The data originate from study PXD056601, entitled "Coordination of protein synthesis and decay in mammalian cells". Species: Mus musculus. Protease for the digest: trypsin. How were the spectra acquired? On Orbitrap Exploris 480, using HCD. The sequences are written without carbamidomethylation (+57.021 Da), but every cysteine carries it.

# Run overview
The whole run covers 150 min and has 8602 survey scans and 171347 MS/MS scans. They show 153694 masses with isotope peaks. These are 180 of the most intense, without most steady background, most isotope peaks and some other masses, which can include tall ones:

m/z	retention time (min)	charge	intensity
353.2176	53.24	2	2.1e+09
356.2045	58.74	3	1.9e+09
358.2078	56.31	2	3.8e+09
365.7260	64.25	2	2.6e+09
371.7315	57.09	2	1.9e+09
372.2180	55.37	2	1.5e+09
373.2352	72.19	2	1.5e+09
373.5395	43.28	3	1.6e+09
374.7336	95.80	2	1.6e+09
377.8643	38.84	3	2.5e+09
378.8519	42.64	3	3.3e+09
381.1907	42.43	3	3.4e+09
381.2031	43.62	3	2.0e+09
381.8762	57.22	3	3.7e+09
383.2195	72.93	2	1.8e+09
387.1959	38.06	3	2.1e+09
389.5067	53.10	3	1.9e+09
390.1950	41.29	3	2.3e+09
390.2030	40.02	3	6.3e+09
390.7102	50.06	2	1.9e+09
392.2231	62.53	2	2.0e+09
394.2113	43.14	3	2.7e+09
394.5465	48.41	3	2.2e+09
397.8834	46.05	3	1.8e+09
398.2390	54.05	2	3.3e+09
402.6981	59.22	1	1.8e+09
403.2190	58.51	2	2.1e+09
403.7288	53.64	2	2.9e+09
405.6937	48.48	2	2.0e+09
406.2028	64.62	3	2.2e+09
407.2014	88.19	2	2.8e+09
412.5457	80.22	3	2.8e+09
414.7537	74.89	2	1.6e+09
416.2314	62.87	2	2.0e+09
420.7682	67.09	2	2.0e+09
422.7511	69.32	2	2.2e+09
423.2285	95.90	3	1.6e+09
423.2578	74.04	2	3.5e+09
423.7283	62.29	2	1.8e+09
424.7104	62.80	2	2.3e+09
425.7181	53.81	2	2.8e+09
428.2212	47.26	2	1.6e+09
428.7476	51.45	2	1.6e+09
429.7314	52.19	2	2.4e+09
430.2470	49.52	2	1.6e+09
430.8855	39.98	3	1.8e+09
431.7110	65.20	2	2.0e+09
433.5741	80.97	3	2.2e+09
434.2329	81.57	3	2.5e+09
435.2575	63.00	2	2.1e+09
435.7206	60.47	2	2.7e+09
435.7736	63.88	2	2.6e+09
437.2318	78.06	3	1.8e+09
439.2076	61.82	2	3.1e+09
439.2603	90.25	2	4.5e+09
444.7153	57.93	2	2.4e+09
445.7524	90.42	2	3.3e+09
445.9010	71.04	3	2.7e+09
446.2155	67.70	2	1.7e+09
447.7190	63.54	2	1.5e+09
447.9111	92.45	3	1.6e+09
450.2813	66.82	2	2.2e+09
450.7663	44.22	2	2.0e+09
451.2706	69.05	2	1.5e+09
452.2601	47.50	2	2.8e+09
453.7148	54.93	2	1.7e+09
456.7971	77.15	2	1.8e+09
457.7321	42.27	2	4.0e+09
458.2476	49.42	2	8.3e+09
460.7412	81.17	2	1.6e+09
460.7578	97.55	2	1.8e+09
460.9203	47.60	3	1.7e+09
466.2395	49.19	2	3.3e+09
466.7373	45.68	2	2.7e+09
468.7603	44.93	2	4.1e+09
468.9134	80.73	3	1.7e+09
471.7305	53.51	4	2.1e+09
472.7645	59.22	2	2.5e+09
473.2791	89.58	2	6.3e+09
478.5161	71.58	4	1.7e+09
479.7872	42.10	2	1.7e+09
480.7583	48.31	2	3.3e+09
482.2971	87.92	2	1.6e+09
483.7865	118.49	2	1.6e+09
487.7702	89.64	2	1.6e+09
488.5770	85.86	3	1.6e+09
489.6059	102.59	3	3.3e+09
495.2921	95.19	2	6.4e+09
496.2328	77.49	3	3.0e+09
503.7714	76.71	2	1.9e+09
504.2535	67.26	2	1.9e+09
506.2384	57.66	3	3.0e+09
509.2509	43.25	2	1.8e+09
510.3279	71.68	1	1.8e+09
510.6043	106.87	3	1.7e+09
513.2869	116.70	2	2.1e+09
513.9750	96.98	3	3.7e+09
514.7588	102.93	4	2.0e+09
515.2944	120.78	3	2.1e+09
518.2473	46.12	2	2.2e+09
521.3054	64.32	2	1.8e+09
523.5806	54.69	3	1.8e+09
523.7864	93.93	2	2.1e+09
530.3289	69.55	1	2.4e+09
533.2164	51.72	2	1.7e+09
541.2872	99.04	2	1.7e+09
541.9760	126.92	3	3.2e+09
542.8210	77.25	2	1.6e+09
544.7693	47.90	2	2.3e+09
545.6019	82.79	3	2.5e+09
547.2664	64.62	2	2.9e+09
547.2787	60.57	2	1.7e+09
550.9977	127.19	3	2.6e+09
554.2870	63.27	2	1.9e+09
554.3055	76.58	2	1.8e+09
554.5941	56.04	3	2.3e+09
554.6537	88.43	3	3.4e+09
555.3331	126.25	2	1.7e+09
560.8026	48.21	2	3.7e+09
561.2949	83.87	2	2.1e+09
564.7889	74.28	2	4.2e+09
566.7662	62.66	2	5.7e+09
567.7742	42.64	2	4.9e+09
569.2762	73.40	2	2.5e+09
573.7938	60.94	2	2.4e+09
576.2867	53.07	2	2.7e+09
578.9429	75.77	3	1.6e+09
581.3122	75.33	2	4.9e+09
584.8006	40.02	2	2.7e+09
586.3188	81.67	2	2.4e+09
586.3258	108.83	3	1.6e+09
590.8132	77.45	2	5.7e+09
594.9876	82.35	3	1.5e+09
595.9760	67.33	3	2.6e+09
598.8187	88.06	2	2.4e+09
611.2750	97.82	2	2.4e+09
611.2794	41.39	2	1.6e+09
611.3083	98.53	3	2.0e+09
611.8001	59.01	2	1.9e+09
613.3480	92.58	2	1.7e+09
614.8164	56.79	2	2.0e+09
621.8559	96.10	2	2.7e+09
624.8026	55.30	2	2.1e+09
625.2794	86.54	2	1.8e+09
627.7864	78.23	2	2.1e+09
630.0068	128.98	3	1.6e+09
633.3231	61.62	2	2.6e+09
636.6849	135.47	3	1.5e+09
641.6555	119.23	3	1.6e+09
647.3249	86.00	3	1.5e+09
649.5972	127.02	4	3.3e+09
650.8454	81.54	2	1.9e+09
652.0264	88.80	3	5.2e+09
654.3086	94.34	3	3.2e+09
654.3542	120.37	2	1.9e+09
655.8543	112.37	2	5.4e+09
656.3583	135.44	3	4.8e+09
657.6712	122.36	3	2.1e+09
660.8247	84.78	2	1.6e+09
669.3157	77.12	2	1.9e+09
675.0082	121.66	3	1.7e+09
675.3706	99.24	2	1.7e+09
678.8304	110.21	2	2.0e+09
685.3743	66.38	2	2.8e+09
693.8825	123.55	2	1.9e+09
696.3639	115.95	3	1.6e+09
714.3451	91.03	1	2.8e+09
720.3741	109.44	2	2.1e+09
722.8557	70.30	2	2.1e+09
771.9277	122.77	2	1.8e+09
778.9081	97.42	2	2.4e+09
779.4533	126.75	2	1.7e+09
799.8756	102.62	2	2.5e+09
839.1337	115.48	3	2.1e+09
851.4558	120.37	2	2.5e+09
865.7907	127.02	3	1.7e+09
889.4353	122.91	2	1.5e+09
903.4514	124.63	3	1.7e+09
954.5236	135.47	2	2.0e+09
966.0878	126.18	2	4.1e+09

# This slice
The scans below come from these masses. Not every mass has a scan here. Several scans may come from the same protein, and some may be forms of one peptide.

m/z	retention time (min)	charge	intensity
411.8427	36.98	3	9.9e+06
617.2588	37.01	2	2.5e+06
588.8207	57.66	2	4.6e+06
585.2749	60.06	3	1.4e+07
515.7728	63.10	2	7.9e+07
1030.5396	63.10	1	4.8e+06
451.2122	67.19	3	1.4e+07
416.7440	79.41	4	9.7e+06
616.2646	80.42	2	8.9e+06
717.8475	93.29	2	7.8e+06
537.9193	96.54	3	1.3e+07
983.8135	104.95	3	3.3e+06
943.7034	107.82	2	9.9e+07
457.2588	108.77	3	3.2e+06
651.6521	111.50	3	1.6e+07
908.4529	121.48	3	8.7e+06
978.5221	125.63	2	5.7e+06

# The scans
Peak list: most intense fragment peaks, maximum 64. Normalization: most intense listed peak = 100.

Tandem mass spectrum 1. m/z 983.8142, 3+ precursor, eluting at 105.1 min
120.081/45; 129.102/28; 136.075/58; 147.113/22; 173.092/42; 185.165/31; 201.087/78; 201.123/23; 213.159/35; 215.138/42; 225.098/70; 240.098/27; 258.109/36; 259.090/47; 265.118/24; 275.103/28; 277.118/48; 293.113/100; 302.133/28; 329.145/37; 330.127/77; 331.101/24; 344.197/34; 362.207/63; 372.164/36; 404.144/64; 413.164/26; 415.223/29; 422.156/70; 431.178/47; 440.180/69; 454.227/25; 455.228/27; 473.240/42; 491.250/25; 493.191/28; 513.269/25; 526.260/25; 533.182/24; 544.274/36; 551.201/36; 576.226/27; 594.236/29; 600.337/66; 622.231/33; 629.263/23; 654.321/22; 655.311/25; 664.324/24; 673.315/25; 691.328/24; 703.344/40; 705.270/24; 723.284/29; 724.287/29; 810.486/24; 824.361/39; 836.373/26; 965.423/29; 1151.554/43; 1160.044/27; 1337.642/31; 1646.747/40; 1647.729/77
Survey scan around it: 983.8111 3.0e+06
Peak annotations: no assignments
Interpretation: unknown

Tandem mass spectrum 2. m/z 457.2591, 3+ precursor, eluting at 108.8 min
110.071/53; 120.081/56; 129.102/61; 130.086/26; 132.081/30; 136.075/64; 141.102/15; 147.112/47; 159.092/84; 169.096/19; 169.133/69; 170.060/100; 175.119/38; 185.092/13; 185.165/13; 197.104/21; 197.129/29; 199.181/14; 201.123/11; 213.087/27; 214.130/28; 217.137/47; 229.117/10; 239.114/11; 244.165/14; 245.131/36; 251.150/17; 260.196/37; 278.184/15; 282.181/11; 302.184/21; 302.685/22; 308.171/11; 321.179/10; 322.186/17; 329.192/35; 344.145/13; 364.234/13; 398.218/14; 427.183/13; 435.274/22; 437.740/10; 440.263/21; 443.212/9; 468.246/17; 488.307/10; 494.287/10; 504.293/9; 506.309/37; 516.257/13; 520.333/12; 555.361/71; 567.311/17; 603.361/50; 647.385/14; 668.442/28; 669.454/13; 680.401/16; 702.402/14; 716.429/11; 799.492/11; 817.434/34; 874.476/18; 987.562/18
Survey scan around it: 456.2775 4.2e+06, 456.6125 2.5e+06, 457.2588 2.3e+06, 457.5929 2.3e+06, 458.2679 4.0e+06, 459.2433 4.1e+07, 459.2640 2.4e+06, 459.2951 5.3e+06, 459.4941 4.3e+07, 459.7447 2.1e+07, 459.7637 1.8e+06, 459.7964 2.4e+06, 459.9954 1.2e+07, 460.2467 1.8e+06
Peak annotations: y1 +K (147.112) | y3 +SS (321.179) | y4 +F (468.246) | y5 +V (567.311) | y6 +L (680.401) | y8 +GH (874.476) | y8^2+ (437.740) | y9 +L (987.562) | y9^2+ (494.287) | y1-H2O (129.102) | y1-NH3 (130.086) | int LGH (308.171) | int PVLGH (504.293) | imm(H) (110.071) | imm(F) (120.081) | imm(W) (159.092)
Interpretation: WPVLGHLVFSSK 99%
Protein: U3 small nucleolar RNA-associated protein 25 homolog (Utp25, Q8BTT6)
Further peaks fit a co-eluting peptide: LLHTISVPALFR (3+), giving y1 (175.119) | y2 (322.186) | b3 (364.234) | y3 (435.274) | y4 (506.309) | y5 (603.361)

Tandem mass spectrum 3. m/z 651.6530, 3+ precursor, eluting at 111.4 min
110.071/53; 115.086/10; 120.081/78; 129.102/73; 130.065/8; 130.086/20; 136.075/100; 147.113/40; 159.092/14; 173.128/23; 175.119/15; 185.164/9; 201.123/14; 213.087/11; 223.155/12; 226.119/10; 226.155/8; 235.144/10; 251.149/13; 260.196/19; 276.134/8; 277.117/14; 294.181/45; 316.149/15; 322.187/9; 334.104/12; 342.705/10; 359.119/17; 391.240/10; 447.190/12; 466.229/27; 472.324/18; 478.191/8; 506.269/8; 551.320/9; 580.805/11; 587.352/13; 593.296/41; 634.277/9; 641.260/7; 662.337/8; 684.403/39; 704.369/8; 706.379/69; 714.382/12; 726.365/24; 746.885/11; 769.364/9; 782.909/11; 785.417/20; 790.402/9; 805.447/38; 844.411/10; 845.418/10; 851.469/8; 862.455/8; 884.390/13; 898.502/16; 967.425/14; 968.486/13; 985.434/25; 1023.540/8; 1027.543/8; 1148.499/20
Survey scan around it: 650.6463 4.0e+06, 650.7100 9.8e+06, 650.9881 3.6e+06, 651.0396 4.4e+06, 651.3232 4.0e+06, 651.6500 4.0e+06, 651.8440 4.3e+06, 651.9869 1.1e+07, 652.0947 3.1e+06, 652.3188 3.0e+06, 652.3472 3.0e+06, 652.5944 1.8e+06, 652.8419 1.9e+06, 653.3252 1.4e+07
Peak annotations: y1 +K (147.113) | y2 +L (260.196) | y3 +M (391.240) | y4 +D (506.269) | y5 +S (593.296) | y6 +L (706.379) | y7 +V (805.447) | b2 +KP (226.155) | b7 (769.364) | b8 +D (884.390) | b9 +T (985.434) | b10 +Y (1148.499) | y1-H2O (129.102) | y1-NH3 (130.086) | b5-NH3^2+ (226.119) | b9-H2O (967.425) | int SDM (334.104) | int LSDM (447.190) | imm(Y) (136.075) | imm(W) (159.092)
Interpretation: KPGQGWDDTYVLSDMLK 99%
Protein: eEF1A lysine and N-terminal methyltransferase (Mettl13, Q91YR5)
Further peaks fit a co-eluting peptide: VTDHATTALLHYQLPQMPDVVVR (4+), giving y1 (175.119) | b2 (201.123) | b3 (316.149) | y4 (472.324) | y5 (587.352) | y6 (684.403) | b10 (1023.540)

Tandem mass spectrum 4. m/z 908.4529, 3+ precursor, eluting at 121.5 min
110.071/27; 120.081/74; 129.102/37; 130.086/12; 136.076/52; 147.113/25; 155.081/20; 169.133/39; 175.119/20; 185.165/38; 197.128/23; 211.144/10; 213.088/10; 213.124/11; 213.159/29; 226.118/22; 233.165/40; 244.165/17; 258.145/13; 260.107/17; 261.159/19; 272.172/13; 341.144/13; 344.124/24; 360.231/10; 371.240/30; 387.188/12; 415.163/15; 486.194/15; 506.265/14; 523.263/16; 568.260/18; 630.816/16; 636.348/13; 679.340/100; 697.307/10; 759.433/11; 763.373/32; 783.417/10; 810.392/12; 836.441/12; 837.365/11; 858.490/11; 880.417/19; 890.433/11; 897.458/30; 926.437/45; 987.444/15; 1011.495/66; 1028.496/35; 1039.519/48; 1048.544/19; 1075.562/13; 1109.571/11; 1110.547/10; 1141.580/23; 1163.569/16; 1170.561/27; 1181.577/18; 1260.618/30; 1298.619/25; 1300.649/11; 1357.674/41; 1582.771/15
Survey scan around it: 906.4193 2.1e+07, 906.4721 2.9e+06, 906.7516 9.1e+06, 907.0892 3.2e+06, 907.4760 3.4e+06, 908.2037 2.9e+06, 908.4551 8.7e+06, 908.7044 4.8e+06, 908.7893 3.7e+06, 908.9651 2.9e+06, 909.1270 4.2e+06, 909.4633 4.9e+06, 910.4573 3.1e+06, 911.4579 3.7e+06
Peak annotations: y1 +R (175.119) | y2 +P (272.172) | y3 +V (371.240) | y9 (1048.544) | y10 +D (1163.569) | y11 +P (1260.618) | y11^2+ (630.816) | y12 +P (1357.674) | y12^2+ (679.340) | y15 +PGA (1582.771) | b5 (523.263) | b6 +L (636.348) | b7 +F (783.417) | b8 +N (897.458) | b9 +M (1028.496) | b10 +L (1141.580) | b21-H2O^2+ (1110.547) | int PG (155.081) | int VP-CO (169.133) | int VP (197.128) | int LP (211.144) | int PD (213.088) | int PGA (226.118) | int LF-CO (233.165) | int LF (261.159) | imm(H) (110.071) | imm(F) (120.081) | imm(Y) (136.076)
Interpretation: GTNHLLFNMLPGAPPDYNTALDVPR 99%
Protein: Exostosin-2 (Ext2, P70428)

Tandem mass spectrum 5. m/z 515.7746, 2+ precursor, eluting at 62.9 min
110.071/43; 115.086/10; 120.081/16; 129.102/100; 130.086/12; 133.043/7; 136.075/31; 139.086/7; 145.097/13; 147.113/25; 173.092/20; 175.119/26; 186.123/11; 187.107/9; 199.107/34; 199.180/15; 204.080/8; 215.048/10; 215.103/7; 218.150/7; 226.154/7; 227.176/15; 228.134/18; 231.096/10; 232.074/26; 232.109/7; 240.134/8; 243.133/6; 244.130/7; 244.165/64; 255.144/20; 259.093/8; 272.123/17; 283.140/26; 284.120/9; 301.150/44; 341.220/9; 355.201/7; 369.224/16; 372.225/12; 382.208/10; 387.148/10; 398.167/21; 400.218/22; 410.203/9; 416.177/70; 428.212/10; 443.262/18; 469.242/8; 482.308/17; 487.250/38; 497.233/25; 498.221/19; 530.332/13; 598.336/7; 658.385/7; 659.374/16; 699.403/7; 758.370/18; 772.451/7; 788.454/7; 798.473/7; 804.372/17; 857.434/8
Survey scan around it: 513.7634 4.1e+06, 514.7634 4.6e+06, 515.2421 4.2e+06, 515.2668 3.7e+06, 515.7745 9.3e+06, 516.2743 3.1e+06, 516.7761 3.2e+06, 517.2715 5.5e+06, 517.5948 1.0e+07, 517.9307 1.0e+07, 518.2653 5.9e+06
Peak annotations: y1 +K (147.113) | y2 +A (218.150) | y5 +ALQ (530.332) | y6 +E (659.374) | y7 +L (772.451) | b2 +EE (259.093) | y1-H2O (129.102) | y1-NH3 (130.086) | a2 (231.096)
Interpretation: EELEALQAK 90%
Protein: Exostosin-2 (Ext2, P70428)

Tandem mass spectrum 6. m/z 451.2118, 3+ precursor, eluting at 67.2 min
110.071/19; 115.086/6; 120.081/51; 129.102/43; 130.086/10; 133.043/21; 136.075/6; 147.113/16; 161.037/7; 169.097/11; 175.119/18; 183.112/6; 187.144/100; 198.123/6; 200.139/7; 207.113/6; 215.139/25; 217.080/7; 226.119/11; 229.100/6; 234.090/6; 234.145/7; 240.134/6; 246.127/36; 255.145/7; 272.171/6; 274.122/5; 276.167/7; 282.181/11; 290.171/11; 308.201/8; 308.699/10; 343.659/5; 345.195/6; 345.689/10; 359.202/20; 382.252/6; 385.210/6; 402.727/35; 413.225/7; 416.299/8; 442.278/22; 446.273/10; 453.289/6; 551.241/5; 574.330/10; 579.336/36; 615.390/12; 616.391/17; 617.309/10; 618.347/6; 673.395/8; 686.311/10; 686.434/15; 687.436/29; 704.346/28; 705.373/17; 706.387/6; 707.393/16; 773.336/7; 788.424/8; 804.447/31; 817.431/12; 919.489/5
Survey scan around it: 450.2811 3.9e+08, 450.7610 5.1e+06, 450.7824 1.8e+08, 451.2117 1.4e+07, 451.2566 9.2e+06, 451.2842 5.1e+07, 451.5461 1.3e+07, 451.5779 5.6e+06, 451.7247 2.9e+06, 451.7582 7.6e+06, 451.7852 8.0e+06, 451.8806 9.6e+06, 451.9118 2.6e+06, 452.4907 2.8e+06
Peak annotations: y1 +R (175.119) | y2 +T (276.167) | y3 +H (413.225) | y3^2+ (207.113) | y6 +SGF (704.346) | y7 +L (817.431) | b2 +CI (274.122) | a1 (133.043) | a2 (246.127) | imm(H) (110.071) | imm(F) (120.081)
Interpretation: CICTLSGFHTR 99%
Protein: Probable cytosolic iron-sulfur protein assembly protein CIAO1 (Ciao1, Q99KN2)

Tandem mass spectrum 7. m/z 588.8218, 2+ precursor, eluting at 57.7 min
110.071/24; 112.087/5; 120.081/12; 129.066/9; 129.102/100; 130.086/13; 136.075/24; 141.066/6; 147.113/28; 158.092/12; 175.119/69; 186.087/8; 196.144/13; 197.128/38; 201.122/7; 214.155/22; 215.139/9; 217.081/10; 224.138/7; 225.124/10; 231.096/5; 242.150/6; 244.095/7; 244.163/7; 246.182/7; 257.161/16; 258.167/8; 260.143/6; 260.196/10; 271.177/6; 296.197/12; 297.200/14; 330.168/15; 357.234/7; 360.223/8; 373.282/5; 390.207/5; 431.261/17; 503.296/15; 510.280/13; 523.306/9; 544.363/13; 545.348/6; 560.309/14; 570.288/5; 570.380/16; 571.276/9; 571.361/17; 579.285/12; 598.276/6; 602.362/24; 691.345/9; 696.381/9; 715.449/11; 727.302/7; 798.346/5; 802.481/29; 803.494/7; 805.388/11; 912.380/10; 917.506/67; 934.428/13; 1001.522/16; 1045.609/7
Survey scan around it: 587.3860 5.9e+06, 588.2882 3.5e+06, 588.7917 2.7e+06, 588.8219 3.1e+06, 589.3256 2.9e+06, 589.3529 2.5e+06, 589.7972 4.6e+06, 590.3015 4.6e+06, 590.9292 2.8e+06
Peak annotations: y1 +R (175.119) | y3 +QS (390.207) | y4 +L (503.296) | y5 +V (602.362) | y6 +L (715.449) | y7 +S (802.481) | y8 +D (917.506) | y9 +K (1045.609) | y9^2+ (523.306) | b2 +MK (260.143) | y1-NH3 (158.092) | imm(R-NH3) (112.087)
Interpretation: MKDSLVLQSR 99%
Protein: Probable cytosolic iron-sulfur protein assembly protein CIAO1 (Ciao1, Q99KN2)

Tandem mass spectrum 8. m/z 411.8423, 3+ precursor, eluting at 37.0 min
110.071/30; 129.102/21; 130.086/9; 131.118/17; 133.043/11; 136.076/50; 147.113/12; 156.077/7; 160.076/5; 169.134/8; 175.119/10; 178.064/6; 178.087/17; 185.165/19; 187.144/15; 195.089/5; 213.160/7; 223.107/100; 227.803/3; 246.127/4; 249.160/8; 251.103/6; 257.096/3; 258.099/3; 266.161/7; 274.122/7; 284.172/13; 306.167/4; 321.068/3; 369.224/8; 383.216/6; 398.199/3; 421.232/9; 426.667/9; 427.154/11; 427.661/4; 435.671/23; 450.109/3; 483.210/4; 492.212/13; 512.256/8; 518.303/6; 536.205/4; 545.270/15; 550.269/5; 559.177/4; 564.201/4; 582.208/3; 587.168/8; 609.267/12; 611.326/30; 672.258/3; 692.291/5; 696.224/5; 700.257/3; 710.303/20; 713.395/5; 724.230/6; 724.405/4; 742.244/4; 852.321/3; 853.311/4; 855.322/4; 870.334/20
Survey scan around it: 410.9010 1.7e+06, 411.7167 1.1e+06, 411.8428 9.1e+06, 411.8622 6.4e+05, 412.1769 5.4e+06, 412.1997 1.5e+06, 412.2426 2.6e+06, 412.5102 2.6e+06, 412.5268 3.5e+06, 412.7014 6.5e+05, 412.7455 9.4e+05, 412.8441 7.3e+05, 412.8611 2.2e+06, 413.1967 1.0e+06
Peak annotations: y1 +K (147.113) | y2 +H (284.172) | y3 +H (421.232) | y4 +E (550.269) | y5 +C (710.303) | y6 +C (870.334) | y6^2+ (435.671) | y7^2+ +L (492.212) | b2 +SY (251.103) | y1-H2O (129.102) | y1-NH3 (130.086) | y2-H2O (266.161) | y5-H2O (692.291) | y6-H2O (852.321) | y6-NH3 (853.311) | y6-H2O^2+ (426.667) | y6-NH3^2+ (427.154) | y7-H2O^2+ (483.210) | a2 (223.107) | int LC-CO (246.127) | int LC (274.122) | int CC (321.068) | int CCE (450.109) | int CEHH (564.201) | int CCEH (587.168) | imm(H) (110.071) | imm(C(cam)) (133.043) | imm(Y) (136.076)
Interpretation: SYLCCEHHK 99%
Protein: eEF1A lysine and N-terminal methyltransferase (Mettl13, Q91YR5)
Further peaks fit a co-eluting peptide: VIVEHAR (2+), giving y1 (175.119) | b2 (213.160) | y3 (383.216) | y4 (512.256) | y5 (611.326) | y6 (724.405)

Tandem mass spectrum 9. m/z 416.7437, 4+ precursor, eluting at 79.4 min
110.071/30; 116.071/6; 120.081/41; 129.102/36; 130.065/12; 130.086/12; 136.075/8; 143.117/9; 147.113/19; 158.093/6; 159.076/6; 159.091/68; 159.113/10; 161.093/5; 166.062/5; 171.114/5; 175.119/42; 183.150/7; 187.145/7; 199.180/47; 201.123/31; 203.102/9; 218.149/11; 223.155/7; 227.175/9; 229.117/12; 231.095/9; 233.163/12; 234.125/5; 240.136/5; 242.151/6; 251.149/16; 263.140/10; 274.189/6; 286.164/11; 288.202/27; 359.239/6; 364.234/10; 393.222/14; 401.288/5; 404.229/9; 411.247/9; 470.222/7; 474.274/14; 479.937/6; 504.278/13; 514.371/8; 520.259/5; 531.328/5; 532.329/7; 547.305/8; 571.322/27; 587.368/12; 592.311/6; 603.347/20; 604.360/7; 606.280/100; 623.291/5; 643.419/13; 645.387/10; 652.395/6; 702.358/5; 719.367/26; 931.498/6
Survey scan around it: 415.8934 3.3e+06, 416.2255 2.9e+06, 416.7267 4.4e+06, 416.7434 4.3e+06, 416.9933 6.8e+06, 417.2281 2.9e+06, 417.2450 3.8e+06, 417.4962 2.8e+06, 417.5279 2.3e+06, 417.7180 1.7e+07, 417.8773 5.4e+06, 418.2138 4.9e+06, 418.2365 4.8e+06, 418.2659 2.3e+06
Peak annotations: y1 +K (147.113) | y2 +A (218.149) | y3 +W (404.229) | y5 +ST (592.311) | y8 +PLE (931.498) | y12^3+ (479.937) | b2 +LL (227.175) | b3 +H (364.234) | y1-H2O (129.102) | y1-NH3 (130.086) | y2-NH3 (201.123) | b5-H2O (587.368) | a2 (199.180) | imm(H) (110.071) | imm(W) (159.091)
Interpretation: LLHLQKPLESTWAK 99%
Protein: U3 small nucleolar RNA-associated protein 25 homolog (Utp25, Q8BTT6)

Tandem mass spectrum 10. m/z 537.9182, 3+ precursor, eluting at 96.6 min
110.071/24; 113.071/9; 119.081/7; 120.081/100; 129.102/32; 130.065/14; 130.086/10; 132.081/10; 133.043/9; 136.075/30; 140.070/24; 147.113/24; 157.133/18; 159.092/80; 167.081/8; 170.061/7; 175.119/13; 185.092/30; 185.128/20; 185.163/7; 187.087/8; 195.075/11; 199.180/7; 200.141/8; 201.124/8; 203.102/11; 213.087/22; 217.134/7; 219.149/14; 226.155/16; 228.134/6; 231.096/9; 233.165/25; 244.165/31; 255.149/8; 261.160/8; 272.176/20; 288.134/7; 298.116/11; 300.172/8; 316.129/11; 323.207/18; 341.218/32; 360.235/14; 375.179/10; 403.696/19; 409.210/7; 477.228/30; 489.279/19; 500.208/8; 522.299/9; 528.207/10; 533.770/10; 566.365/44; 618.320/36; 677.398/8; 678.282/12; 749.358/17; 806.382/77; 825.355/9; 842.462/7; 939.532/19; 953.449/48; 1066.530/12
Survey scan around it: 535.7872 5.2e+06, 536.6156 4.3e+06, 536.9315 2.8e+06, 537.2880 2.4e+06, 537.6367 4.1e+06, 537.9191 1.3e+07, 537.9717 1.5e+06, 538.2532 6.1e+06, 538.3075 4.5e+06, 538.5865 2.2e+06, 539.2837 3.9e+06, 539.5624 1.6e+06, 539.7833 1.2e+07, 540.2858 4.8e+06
Peak annotations: y1 +K (147.113) | y3 +GR (360.235) | y4 +E (489.279) | y5 +E (618.320) | y6 +M (749.358) | y6^2+ (375.179) | y7^2+ +G (403.696) | y8 +F (953.449) | y8^2+ (477.228) | y9 +L (1066.530) | y9^2+ (533.770) | b2 +ET (231.096) | y1-H2O (129.102) | y1-NH3 (130.086) | b2-H2O (213.087) | b4-H2O (528.207) | a2 (203.102) | int LF-CO (233.165) | int LF (261.160) | int WL-CO (272.176) | int EW-CO (288.134) | int EW-H2O (298.116) | int WL (300.172) | int EW (316.129) | imm(F) (120.081) | imm(W) (159.092)
Interpretation: ETEWLFGMEEGRK 99%
Protein: eEF1A lysine and N-terminal methyltransferase (Mettl13, Q91YR5)

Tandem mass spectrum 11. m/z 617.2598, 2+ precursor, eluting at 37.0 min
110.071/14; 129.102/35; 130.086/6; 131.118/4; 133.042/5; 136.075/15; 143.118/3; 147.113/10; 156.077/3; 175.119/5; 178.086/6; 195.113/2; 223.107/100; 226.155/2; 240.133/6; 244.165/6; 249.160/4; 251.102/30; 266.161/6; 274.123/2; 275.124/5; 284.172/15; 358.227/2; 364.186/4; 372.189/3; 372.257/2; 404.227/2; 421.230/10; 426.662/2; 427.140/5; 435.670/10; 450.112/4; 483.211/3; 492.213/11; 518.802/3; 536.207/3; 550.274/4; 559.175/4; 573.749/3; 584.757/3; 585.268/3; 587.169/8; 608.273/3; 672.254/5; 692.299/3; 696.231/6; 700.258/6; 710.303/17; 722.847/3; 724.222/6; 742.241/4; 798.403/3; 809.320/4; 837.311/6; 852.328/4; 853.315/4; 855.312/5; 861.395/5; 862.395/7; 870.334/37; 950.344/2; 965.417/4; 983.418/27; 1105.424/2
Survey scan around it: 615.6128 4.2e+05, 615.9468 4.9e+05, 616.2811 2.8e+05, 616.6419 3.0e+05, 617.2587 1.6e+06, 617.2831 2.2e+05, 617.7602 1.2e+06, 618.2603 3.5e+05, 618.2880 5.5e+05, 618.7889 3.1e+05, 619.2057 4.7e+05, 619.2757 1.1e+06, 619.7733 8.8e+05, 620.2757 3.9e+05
Same neutral mass as scan 8, at another charge and at about the same time. Shared peaks include that scan's y1, y2, y3, y4, y5, y6, y6^2+ and y7^2+.
Peak annotations: y1 +K (147.113) | y2 +H (284.172) | y3 +H (421.230) | y4 +E (550.274) | y5 +C (710.303) | y6 +C (870.334) | y6^2+ (435.670) | y7 +L (983.418) | y7^2+ (492.213) | y8^2+ +Y (573.749) | b2 +SY (251.102) | b3 +L (364.186) | b7 (950.344) | y1-H2O (129.102) | y1-NH3 (130.086) | y2-H2O (266.161) | y5-H2O (692.299) | y6-H2O (852.328) | y6-NH3 (853.315) | y6-H2O^2+ (426.662) | y7-H2O^2+ (483.211) | a2 (223.107) | int LC (274.123) | int HH (275.124) | int CEH (427.140) | int CCE (450.112) | int CCEH (587.169) | imm(H) (110.071) | imm(C(cam)) (133.042) | imm(Y) (136.075)
Interpretation: SYLCCEHHK 99%
Protein: eEF1A lysine and N-terminal methyltransferase (Mettl13, Q91YR5)

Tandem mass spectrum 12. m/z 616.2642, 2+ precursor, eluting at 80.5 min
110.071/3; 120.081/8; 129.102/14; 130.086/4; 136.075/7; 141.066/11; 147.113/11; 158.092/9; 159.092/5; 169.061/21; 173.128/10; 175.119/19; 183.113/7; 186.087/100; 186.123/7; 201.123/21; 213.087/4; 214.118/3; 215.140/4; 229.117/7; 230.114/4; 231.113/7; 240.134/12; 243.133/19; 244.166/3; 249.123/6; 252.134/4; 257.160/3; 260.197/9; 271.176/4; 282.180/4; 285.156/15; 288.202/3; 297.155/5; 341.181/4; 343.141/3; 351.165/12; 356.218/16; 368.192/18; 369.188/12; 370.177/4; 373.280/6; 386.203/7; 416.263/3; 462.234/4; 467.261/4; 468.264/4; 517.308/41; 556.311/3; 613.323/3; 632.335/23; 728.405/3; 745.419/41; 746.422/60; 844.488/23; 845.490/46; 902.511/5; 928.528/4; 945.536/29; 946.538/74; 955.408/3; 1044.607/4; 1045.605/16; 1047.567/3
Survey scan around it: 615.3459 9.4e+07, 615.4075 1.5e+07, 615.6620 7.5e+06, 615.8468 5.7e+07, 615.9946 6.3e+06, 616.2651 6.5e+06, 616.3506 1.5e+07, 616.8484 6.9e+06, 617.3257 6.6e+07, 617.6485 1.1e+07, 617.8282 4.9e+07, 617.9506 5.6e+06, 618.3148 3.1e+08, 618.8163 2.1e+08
Peak annotations: y1 +K (147.113) | y3 +WE (462.234) | y8 (955.408) | y1-H2O (129.102) | y1-NH3 (130.086) | a2 (249.123) | imm(F) (120.081) | imm(Y) (136.075) | imm(W) (159.092)
Interpretation: EFGSADYWEK 90%
Protein: eEF1A lysine and N-terminal methyltransferase (Mettl13, Q91YR5)
Further peaks fit a co-eluting peptide: ANVTVLDTQIR (2+), giving y1 (175.119) | b2 (186.087) | b3 (285.156) | y2 (288.202) | b4 (386.203) | y3 (416.263) | y4 (517.308) | y5 (632.335) | y6 (745.419) | y7 (844.488) | y8 (945.536) | y9 (1044.607)

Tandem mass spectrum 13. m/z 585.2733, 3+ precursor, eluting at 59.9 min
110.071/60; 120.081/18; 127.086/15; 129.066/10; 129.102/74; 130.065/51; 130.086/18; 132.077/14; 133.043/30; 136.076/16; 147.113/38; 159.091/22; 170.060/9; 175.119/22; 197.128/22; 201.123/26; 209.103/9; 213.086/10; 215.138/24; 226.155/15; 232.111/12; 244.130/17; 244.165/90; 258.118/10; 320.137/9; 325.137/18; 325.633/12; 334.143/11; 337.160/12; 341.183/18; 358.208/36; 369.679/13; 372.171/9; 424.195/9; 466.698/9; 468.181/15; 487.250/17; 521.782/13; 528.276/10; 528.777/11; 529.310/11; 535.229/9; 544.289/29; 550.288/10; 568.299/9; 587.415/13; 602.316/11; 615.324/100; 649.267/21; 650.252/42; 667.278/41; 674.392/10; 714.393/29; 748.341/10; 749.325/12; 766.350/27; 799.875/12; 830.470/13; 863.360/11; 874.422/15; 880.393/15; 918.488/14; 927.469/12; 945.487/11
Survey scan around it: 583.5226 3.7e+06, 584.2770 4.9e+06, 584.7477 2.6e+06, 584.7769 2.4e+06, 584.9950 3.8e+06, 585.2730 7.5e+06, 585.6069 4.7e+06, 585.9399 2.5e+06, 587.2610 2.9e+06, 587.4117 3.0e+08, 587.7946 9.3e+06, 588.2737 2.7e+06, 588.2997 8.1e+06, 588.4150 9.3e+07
Peak annotations: y1 +K (147.113) | y2 +P (244.165) | y3 +N (358.208) | y4 +W (544.289) | y5 +A (615.324) | y6 +V (714.393) | y7 +C (874.422) | b3 +QAH (337.160) | b4 +S (424.195) | b6 +QD (667.278) | b6^2+ (334.143) | b7 +V (766.350) | b8 +N (880.393) | y1-H2O (129.102) | y1-NH3 (130.086) | y2-H2O (226.155) | y3-NH3 (341.183) | b3-NH3 (320.137) | b5-NH3 (535.229) | b6-H2O (649.267) | b6-NH3 (650.252) | b6-H2O^2+ (325.137) | b6-NH3^2+ (325.633) | b7-H2O (748.341) | b7-NH3 (749.325) | b8-NH3 (863.360) | int AH (209.103) | int HSQD (468.181) | imm(H) (110.071) | imm(C(cam)) (133.043) | imm(W) (159.091)
Interpretation: QAHSQDVNCVAWNPK 99%
Protein: Probable cytosolic iron-sulfur protein assembly protein CIAO1 (Ciao1, Q99KN2)

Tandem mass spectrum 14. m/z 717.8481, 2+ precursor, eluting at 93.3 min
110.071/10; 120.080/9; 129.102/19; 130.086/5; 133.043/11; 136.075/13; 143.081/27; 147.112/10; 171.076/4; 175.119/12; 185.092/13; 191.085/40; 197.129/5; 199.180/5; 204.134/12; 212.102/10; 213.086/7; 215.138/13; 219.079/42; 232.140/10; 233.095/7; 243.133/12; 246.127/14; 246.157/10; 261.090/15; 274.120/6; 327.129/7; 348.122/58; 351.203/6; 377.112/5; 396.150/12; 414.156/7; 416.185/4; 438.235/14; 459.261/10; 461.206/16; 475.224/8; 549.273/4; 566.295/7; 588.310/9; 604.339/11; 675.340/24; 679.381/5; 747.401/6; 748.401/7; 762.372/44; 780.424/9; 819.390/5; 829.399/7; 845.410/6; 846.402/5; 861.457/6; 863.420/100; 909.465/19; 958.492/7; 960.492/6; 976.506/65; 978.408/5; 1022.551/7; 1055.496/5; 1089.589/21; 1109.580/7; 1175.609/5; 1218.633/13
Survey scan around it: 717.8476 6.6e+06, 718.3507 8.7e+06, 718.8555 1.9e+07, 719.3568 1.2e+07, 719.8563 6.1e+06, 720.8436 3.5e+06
Peak annotations: y1 +R (175.119) | y2 +A (246.157) | y7 (747.401) | b2 +ME (261.090) | y9-NH3 (958.492) | a2 (233.095)
Interpretation: MEAQDLSSVIDAR 90%
Protein: U3 small nucleolar RNA-associated protein 25 homolog (Utp25, Q8BTT6)

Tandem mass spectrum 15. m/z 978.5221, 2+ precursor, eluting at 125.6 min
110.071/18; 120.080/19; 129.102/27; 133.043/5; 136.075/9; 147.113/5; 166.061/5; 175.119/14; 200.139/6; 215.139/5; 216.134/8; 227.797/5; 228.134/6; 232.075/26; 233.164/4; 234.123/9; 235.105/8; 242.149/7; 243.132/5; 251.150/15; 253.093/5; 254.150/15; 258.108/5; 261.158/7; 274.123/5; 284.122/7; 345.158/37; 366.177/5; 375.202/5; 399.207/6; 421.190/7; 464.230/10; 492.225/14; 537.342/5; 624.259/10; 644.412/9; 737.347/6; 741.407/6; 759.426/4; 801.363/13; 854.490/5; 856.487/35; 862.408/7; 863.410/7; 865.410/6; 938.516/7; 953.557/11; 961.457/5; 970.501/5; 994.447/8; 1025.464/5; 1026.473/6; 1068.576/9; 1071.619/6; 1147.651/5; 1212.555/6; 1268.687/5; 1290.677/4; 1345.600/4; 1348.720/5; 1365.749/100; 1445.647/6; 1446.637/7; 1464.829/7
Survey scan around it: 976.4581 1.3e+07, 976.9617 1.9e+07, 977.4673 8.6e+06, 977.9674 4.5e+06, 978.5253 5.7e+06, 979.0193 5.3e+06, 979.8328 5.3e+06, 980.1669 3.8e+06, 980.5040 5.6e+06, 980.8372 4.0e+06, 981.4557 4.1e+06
Peak annotations: y1 +R (175.119) | y6 (741.407) | y7 +L (854.490) | y8 +V (953.557) | y9 +D (1068.576) | y11 +SI (1268.687) | y12 +P (1365.749) | y13 +V (1464.829) | b2 +AC (232.075) | b3 +L (345.158) | b4 +F (492.225) | y12-NH3 (1348.720) | a4 (464.230) | int CLF (421.190) | imm(F) (120.080) | imm(C(cam)) (133.043)
Interpretation: ACLFVPSIDVLNQNPLR 99%
Protein: Exostosin-2 (Ext2, P70428)

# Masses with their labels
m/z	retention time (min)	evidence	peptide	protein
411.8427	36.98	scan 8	SYLCCEHHK	Mettl13
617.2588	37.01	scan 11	SYLCCEHHK	Mettl13
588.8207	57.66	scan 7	MKDSLVLQSR	Ciao1
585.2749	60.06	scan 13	QAHSQDVNCVAWNPK	Ciao1
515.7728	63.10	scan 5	EELEALQAK	Ext2
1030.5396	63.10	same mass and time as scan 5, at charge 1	EELEALQAK	Ext2
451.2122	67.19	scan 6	CICTLSGFHTR	Ciao1
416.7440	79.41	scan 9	LLHLQKPLESTWAK	Utp25
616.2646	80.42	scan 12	EFGSADYWEK	Mettl13
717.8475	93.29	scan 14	MEAQDLSSVIDAR	Utp25
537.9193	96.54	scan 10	ETEWLFGMEEGRK	Mettl13
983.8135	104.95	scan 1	not assigned	-
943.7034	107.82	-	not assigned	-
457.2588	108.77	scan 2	WPVLGHLVFSSK	Utp25
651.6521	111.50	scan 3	KPGQGWDDTYVLSDMLK	Mettl13
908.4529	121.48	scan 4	GTNHLLFNMLPGAPPDYNTALDVPR	Ext2
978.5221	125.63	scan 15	ACLFVPSIDVLNQNPLR	Ext2

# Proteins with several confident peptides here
- Scans 2, 9 and 14: 3 peptides of U3 small nucleolar RNA-associated protein 25 homolog (Utp25, Q8BTT6). These scans cover residues 234-245, 262-275 and 598-610 of its 772 residues.
- Scans 3, 8, 10, 11 and 12: 4 peptides of eEF1A lysine and N-terminal methyltransferase (Mettl13, Q91YR5). These scans cover residues 10-19, 310-322, 468-476 and 677-693 of its 698 residues.
- Scans 4, 5 and 15: 3 peptides of Exostosin-2 (Ext2, P70428). These scans cover residues 150-166, 183-207 and 267-275 of its 718 residues.
- Scans 6, 7 and 13: 3 peptides of Probable cytosolic iron-sulfur protein assembly protein CIAO1 (Ciao1, Q99KN2). These scans cover residues 1-10, 243-253 and 300-314 of its 339 residues.